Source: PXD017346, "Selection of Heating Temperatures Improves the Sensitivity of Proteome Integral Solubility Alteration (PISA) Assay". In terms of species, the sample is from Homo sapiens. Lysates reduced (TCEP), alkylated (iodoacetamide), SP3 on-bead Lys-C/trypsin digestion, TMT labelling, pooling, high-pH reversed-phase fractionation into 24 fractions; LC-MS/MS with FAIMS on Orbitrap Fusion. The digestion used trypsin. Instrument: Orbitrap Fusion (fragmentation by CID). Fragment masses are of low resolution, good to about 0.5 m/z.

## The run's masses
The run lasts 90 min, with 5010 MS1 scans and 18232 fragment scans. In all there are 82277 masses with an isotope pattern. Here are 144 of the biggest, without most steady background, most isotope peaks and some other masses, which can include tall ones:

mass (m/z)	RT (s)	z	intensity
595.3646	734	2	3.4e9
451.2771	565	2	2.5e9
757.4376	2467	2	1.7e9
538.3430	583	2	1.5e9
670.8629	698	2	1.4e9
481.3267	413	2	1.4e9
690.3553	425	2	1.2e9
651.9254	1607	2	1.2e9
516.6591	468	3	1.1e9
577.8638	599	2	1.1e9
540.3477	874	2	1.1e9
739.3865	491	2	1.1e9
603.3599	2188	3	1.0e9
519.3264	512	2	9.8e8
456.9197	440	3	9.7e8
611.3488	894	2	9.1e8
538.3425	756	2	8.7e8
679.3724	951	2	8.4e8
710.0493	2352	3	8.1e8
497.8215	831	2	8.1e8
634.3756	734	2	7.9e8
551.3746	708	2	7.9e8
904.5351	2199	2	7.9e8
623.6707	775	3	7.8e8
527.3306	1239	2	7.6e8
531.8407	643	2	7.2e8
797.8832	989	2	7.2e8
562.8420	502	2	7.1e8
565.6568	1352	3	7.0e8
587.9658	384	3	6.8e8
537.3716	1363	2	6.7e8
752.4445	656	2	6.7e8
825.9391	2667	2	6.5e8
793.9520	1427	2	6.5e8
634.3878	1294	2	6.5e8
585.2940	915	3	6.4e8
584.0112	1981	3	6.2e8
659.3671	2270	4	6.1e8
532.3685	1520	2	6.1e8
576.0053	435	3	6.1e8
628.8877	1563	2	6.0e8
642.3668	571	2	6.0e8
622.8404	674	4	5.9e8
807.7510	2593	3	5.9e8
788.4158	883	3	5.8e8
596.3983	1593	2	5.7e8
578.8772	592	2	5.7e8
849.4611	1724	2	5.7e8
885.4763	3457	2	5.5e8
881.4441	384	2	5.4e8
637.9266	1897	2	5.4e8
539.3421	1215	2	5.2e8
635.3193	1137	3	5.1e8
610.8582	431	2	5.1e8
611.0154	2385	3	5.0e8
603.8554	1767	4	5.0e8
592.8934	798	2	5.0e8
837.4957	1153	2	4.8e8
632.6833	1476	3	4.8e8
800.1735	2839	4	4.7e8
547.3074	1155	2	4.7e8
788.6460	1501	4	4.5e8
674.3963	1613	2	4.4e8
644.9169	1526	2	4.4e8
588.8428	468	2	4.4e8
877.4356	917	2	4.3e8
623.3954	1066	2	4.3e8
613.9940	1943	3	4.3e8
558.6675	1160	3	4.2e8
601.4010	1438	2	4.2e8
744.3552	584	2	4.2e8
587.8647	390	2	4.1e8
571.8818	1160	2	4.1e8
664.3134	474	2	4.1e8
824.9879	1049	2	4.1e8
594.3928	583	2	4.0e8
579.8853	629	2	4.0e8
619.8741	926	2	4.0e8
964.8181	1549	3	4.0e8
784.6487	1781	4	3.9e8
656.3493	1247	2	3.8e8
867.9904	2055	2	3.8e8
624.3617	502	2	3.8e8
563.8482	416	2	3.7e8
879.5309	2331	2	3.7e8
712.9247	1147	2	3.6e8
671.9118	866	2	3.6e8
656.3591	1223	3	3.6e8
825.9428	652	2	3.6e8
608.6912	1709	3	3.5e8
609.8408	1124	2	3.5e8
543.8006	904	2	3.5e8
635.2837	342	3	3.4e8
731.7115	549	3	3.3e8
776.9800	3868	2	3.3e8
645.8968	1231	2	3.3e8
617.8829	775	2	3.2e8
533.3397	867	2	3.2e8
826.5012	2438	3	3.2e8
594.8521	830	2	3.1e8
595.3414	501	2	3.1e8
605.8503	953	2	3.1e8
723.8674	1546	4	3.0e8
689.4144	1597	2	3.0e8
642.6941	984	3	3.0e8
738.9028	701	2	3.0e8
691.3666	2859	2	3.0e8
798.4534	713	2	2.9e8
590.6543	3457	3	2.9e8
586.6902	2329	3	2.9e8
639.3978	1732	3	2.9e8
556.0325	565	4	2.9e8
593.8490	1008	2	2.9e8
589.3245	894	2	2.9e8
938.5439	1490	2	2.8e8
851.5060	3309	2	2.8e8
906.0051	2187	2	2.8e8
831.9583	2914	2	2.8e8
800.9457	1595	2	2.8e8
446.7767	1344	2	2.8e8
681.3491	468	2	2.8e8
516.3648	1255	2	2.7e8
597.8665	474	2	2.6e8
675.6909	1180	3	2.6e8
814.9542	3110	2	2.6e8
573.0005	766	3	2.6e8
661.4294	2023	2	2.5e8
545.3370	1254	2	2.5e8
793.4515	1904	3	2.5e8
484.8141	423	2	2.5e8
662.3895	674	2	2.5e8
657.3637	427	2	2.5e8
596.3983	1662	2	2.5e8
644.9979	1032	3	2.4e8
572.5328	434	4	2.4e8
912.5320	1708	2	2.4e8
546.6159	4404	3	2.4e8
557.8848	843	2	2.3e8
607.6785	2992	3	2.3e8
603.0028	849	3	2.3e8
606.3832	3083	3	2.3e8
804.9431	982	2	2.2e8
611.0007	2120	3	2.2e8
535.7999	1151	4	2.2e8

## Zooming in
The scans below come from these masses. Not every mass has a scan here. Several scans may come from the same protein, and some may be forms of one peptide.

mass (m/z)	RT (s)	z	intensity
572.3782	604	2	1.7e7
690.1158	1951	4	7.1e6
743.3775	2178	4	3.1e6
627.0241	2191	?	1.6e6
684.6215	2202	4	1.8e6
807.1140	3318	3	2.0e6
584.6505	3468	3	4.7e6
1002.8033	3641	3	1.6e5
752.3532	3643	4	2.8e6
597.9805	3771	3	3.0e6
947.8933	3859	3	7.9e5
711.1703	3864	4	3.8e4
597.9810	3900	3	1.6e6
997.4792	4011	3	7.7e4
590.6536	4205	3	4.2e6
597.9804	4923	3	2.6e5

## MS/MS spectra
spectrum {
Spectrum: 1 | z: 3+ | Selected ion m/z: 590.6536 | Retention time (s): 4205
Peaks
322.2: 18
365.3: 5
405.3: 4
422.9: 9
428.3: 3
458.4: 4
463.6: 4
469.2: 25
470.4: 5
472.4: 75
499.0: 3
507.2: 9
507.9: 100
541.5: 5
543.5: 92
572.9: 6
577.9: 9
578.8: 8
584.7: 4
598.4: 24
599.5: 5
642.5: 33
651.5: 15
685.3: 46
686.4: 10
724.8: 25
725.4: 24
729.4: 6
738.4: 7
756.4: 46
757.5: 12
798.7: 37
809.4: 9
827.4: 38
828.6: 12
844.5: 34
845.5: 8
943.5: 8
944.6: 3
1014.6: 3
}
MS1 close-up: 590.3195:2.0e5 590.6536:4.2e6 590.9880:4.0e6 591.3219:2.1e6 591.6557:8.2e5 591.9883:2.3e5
Top candidate: [TMT6plex]-VVIGMDVAASEFFR [0.99]
Peak annotations: 322.2 = y2 | 365.3 = b5²⁺ | 405.3 = y7-H2O²⁺ | 422.9 = b6²⁺ | 428.3 = b2 | 469.2 = y3 | 470.4 = y3 isotope | 472.4 = b7²⁺ | 499.0 = b8-H2O²⁺ | 507.9 = b8²⁺ | 541.5 = b3 | 543.5 = b9²⁺ | 577.9 = b10-H2O²⁺ or y10-H2O²⁺ | 584.7 = p-H2O³⁺ | 598.4 = b4 or y4 | 642.5 = b11-H2O²⁺ | 651.5 = b11²⁺ | 685.3 = y5 | 686.4 = y5 isotope | 724.8 = b12²⁺ | 729.4 = b5 | 738.4 = y6-H2O | 756.4 = y6 | 757.5 = y6 isotope | 798.7 = b13²⁺ | 809.4 = y7-H2O | 827.4 = y7 | 828.6 = y7 isotope | 844.5 = b6 | 845.5 = b6 isotope | 943.5 = b7 | 944.6 = b7 isotope | 1014.6 = b8

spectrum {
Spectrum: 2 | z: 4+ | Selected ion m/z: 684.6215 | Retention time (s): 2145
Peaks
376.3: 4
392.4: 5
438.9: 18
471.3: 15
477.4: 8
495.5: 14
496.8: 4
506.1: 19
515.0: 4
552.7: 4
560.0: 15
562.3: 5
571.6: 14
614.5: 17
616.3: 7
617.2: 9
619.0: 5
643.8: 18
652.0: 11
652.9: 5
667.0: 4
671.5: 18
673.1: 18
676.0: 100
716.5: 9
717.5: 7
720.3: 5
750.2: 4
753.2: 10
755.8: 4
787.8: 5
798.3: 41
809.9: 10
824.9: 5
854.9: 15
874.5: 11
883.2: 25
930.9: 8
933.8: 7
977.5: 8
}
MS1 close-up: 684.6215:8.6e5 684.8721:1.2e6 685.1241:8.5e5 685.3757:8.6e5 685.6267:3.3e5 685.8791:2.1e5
Top candidate: [TMT6plex]-AAVPSGASTGIYEALELRDNDK[TMT6plex] [0.99]
Peak annotations: 376.3 = y1 | 438.9 = y5²⁺ | 471.3 = b3 | 495.5 = y6²⁺ | 560.0 = y7²⁺ | 562.3 = b11-H2O²⁺ | 571.6 = b11²⁺ | 643.8 = b12-H2O²⁺ | 652.0 = y9²⁺ or y15³⁺ | 716.5 = y10²⁺ | 720.3 = y4 | 753.2 = b14²⁺ | 798.3 = y11²⁺ | 809.9 = b15²⁺ | 854.9 = y12²⁺ | 883.2 = y13²⁺ | 930.9 = b17²⁺ | 933.8 = y14²⁺

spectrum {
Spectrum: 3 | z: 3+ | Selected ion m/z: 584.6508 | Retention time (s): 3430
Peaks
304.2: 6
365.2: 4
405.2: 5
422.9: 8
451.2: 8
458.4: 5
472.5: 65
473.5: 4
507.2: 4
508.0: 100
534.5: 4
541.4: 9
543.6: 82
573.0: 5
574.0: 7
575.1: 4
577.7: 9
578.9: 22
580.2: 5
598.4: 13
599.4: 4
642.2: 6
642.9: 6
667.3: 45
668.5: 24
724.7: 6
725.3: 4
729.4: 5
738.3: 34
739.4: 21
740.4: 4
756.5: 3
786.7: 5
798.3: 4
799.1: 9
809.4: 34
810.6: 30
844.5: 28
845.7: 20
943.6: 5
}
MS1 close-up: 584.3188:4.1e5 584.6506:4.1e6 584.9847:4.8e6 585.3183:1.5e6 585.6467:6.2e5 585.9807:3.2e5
Top candidate: unknown

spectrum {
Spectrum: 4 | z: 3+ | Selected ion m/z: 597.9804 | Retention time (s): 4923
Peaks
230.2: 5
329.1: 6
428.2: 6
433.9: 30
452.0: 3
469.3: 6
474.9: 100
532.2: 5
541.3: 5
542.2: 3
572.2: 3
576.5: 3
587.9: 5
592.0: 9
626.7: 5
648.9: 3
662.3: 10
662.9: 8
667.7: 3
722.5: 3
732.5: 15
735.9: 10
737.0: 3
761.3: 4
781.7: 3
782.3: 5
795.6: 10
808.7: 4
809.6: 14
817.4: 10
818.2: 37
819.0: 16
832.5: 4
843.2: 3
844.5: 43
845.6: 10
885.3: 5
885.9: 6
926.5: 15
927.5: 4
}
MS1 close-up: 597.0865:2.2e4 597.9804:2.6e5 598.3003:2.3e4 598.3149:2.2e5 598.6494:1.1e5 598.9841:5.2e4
Top candidate: [TMT6plex]-VVIGMDVAASEFFR with a sodium ion in place of a proton (+21.982 Da) (unlocalised) [0.40]; or anything else [0.60]
Peak annotations: 329.1 = b1 | 428.2 = b2 | 469.3 = y3 | 474.9 = y8²⁺ | 532.2 = y9²⁺ | 541.3 = b3 | 592.0 = p-H2O³⁺ | 662.3 = b11²⁺ | 732.5 = y13²⁺ | 735.9 = b12²⁺ | 761.3 = y6-NH3 | 809.6 = b13²⁺ | 844.5 = b6 | 845.6 = b6 isotope

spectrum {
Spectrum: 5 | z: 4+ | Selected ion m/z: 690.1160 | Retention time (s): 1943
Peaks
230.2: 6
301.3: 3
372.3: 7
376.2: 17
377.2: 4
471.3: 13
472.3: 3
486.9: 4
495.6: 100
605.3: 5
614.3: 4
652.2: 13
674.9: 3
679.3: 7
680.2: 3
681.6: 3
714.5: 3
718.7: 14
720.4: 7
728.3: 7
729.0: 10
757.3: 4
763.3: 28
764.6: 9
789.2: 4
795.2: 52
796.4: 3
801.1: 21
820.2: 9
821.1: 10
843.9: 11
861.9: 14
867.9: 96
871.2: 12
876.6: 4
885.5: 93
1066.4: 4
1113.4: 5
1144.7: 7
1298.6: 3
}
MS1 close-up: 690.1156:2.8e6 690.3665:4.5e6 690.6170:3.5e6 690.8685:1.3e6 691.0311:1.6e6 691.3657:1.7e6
Top candidate: [TMT6plex]-AAVPSGASTGIYEALELRDNDK[TMT6plex] plus a sodium ion in place of a proton (+21.982 Da), site not determined [0.40]; or anything else [0.60]
Peak annotations: 301.3 = b1 | 372.3 = b2 | 376.2 = y1 | 377.2 = y1 isotope | 471.3 = b3 | 472.3 = b3 isotope | 495.6 = y6²⁺ | 605.3 = y3 | 720.4 = y4 | 763.3 = y19³⁺ | 820.2 = y21³⁺ or b15²⁺

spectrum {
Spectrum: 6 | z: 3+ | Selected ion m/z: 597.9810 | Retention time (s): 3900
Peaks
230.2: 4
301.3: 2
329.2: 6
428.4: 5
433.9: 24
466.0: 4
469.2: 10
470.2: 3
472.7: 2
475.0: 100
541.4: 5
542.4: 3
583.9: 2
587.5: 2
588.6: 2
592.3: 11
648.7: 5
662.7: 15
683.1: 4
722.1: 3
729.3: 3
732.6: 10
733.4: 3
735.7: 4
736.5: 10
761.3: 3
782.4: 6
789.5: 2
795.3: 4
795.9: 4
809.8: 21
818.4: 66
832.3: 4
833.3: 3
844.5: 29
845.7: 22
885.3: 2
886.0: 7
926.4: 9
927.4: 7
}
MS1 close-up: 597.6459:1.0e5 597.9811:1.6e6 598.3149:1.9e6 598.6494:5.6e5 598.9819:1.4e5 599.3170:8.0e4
Top candidate: [TMT6plex]-VVIGMDVAASEFFR with a sodium ion in place of a proton (+21.982 Da); the site is not settled [0.40]; or anything else [0.60]
Peak annotations: 301.3 = a1 | 329.2 = b1 | 428.4 = b2 | 469.2 = y3 | 470.2 = y3 isotope | 475.0 = y8²⁺ | 541.4 = b3 | 592.3 = p-H2O³⁺ | 662.7 = b11²⁺ | 729.3 = b5 | 732.6 = y13²⁺ | 761.3 = y6-NH3 | 809.8 = b13²⁺ | 844.5 = b6

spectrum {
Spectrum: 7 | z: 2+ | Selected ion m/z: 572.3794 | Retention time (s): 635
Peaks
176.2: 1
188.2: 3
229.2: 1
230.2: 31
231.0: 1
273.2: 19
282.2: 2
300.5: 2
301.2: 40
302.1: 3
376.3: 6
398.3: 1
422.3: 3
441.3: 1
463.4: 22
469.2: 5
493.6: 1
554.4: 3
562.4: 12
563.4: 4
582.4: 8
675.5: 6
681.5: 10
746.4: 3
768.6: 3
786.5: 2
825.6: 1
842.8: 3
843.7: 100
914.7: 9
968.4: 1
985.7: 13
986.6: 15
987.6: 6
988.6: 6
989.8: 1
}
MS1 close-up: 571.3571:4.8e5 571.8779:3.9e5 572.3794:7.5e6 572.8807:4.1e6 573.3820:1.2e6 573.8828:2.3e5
Top candidate: [TMT6plex]-APALVSK[TMT6plex] [0.99]
Peak annotations: 273.2 = a1 | 301.2 = b1 | 376.3 = y1 | 398.3 = b2 | 422.3 = y6²⁺ | 441.3 = a3 | 463.4 = y2 | 469.2 = b3 | 554.4 = a4 | 562.4 = y3 | 582.4 = b4 | 675.5 = y4 | 681.5 = b5 | 746.4 = y5 | 768.6 = b6 | 825.6 = y6-H2O | 843.7 = y6

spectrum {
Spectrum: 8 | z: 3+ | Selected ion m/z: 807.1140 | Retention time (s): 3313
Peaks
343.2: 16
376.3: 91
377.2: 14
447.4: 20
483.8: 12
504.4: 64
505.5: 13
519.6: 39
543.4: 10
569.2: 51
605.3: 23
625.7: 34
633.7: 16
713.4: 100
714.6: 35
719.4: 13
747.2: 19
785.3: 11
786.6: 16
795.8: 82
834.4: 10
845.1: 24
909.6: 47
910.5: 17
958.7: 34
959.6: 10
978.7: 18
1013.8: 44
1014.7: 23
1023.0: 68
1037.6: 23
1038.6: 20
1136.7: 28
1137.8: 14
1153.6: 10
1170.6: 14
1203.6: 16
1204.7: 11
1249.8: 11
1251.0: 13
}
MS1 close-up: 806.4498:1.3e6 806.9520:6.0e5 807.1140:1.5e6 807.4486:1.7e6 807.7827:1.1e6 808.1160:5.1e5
Top candidate: [TMT6plex]-ISLGLPVGAVINC[Trioxidation]ADNTGAK[TMT6plex] [0.85]; or anything else [0.15]
Peak annotations: 343.2 = b1 | 376.3 = y1 | 377.2 = y1 isotope | 447.4 = y2 | 483.8 = b8²⁺ | 504.4 = y3 | 505.5 = y3 isotope | 543.4 = b3 | 569.2 = b10²⁺ | 605.3 = y4 | 625.7 = b11²⁺ | 713.4 = b5 | 714.6 = b5 isotope | 719.4 = y5 | 834.4 = y6 | 845.1 = y15-H2O²⁺ | 909.6 = b7 | 958.7 = b17²⁺ | 1013.8 = b19-H2O²⁺ | 1023.0 = b19²⁺ | 1037.6 = b9 | 1136.7 = b10 | 1137.8 = b10 isotope | 1170.6 = y9 | 1249.8 = b11

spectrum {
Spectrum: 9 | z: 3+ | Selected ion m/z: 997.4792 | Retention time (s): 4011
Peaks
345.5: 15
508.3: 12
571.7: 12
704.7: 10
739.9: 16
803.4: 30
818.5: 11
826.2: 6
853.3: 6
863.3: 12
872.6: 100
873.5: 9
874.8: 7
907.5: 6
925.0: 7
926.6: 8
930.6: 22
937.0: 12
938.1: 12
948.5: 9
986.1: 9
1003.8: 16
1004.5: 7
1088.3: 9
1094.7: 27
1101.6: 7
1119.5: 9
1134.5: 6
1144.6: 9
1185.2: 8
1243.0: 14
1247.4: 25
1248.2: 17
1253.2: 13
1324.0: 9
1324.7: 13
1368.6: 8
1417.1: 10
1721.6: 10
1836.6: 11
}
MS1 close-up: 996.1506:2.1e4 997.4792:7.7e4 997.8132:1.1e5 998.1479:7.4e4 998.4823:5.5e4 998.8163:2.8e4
Top candidate: [TMT6plex]-DYPVVSIEDPFDQDDWGAWQK[TMT6plex] plus a sodium ion in place of a proton (+21.982 Da), site not determined [0.40]; or anything else [0.60]
Peak annotations: 508.3 = b2 | 571.7 = y7²⁺ | 803.4 = b5 | 818.5 = y5 | 872.6 = y12²⁺ | 1003.8 = b7 | 1004.5 = y6 | 1094.7 = y16²⁺ | 1247.4 = b9 | 1324.0 = y20²⁺

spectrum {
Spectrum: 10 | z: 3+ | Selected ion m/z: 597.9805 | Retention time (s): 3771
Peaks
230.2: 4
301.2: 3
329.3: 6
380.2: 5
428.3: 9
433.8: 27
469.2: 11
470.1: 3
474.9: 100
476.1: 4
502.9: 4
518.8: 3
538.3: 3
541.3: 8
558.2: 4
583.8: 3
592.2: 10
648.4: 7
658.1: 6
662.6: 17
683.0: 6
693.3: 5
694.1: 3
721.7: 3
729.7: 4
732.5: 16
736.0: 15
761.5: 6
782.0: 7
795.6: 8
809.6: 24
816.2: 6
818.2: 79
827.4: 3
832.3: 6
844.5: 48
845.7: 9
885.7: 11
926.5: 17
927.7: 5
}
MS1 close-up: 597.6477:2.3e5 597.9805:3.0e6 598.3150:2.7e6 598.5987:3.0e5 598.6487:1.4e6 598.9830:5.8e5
Against scan 1, this peptide measures about 21.98 Da heavier. Shared peaks include scan 1's b2, b3, y3 and y7. Moved by the same mass, divided by the ion's charge: that scan's b6²⁺ to 433.8, b8²⁺ to 518.8, b11²⁺ to 662.6, b12²⁺ to 736.0, b13²⁺ to 809.6.
Top candidate: [TMT6plex]-VVIGMDVAASEFFR plus a sodium ion in place of a proton (+21.982 Da), site not determined [0.90]
Peak annotations: 301.2 = a1 | 329.3 = b1 | 428.3 = b2 | 433.8 = b6²⁺ | 469.2 = y3 | 470.1 = y3 isotope | 518.8 = b8²⁺ | 541.3 = b3 | 592.2 = p-H2O³⁺ | 662.6 = b11²⁺ | 683.0 = y12²⁺ | 732.5 = y13²⁺ | 736.0 = b12²⁺ | 809.6 = b13²⁺ | 827.4 = y7 | 926.5 = y8 | 927.7 = y8 isotope

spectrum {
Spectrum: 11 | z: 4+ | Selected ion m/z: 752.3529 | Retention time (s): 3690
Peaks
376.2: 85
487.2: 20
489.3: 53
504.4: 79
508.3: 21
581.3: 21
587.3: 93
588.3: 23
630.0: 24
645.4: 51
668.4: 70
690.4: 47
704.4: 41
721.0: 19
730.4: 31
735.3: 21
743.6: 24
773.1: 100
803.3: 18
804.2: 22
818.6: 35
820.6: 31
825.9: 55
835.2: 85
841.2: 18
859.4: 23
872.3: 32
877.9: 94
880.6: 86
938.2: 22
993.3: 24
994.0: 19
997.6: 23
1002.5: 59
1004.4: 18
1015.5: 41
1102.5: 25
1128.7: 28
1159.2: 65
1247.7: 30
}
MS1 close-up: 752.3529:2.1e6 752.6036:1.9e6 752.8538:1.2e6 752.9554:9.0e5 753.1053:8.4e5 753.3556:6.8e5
Top candidate: [TMT6plex]-DYPVVSIEDPFDQDDWGAWQK[TMT6plex] with a calcium ion in place of two protons (+37.947 Da) (unlocalised) [0.90]
Peak annotations: 376.2 = y1 | 504.4 = y2 | 508.3 = b2 | 690.4 = y3 | 704.4 = b4 | 743.6 = y4-H2O | 804.2 = b12²⁺ | 818.6 = y5 | 880.6 = y12²⁺ | 938.2 = y13²⁺ | 1102.5 = y16²⁺ | 1159.2 = b18²⁺ | 1247.7 = b9

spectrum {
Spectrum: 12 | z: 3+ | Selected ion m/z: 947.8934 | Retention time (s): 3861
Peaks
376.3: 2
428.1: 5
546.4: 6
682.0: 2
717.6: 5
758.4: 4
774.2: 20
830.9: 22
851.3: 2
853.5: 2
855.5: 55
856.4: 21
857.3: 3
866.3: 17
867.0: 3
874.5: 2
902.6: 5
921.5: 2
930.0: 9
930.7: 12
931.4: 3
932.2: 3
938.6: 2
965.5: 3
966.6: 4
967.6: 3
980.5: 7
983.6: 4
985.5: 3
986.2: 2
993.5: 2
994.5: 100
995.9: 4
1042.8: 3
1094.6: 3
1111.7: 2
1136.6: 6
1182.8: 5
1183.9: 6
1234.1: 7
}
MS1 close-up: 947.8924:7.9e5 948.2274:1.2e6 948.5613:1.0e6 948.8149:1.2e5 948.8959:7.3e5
Top candidate: [TMT6plex]-VLLFSLPHPEALLAQQPPDAVK[TMT6plex] [0.99]
Peak annotations: 376.3 = y1 | 546.4 = y3 | 682.0 = b10²⁺ | 717.6 = b11²⁺ | 758.4 = y5 | 774.2 = b12²⁺ | 830.9 = b13²⁺ | 853.5 = y14²⁺ | 855.5 = y6 | 856.4 = y6 isotope | 866.3 = b14²⁺ | 902.6 = b6 | 930.0 = b15²⁺ | 965.5 = y7-H2O | 966.6 = y7-NH3 | 967.6 = y7-NH3 isotope | 983.6 = y7 | 994.5 = b16²⁺ | 1042.8 = b17²⁺ | 1094.6 = y8-NH3 | 1111.7 = y8 | 1136.6 = b8 | 1182.8 = y9

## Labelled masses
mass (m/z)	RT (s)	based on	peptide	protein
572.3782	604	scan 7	[TMT6plex]-APALVSK[TMT6plex]	ENO1
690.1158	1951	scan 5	[TMT6plex]-AAVPSGASTGIYEALELRDNDK[TMT6plex] and a sodium ion in place of a proton (+21.982 Da), position not fixed by the fragments (only a guess)	ENO1, if the peptide is right
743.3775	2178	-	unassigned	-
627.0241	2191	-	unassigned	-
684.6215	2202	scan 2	[TMT6plex]-AAVPSGASTGIYEALELRDNDK[TMT6plex]	ENO1
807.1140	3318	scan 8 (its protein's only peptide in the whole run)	[TMT6plex]-ISLGLPVGAVINC[Trioxidation]ADNTGAK[TMT6plex]	RPL23 (rests on one peptide)
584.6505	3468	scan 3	unassigned	-
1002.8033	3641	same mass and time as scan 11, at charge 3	[TMT6plex]-DYPVVSIEDPFDQDDWGAWQK[TMT6plex] with a calcium ion in place of two protons (+37.947 Da); the site is not settled	ENO1
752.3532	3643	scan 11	[TMT6plex]-DYPVVSIEDPFDQDDWGAWQK[TMT6plex] and a calcium ion in place of two protons (+37.947 Da), position not fixed by the fragments	ENO1
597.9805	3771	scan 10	[TMT6plex]-VVIGMDVAASEFFR plus a sodium ion in place of a proton (+21.982 Da), site not determined	ENO1
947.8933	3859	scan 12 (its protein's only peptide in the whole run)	[TMT6plex]-VLLFSLPHPEALLAQQPPDAVK[TMT6plex]	GTF3C2 (rests on one peptide)
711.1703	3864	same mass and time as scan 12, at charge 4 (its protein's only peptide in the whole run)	[TMT6plex]-VLLFSLPHPEALLAQQPPDAVK[TMT6plex]	GTF3C2 (rests on one peptide)
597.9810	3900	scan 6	[TMT6plex]-VVIGMDVAASEFFR + a sodium ion in place of a proton (+21.982 Da) (site open) (only a guess)	ENO1, if the peptide is right
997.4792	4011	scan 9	[TMT6plex]-DYPVVSIEDPFDQDDWGAWQK[TMT6plex] and a sodium ion in place of a proton (+21.982 Da), position not fixed by the fragments (only a guess)	ENO1, if the peptide is right
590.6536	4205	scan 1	[TMT6plex]-VVIGMDVAASEFFR	ENO1
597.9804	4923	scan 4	[TMT6plex]-VVIGMDVAASEFFR plus a sodium ion in place of a proton (+21.982 Da), site not determined (only a guess)	ENO1, if the peptide is right

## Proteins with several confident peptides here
- Scans 1, 2, 7, 10 and 11: 4 peptides of Alpha-enolase (ENO1, P06733). These scans cover residues 33-54, 74-80, 240-253 and 286-306 of its 434 residues. Scans 4, 5, 6 and 9 may belong here too.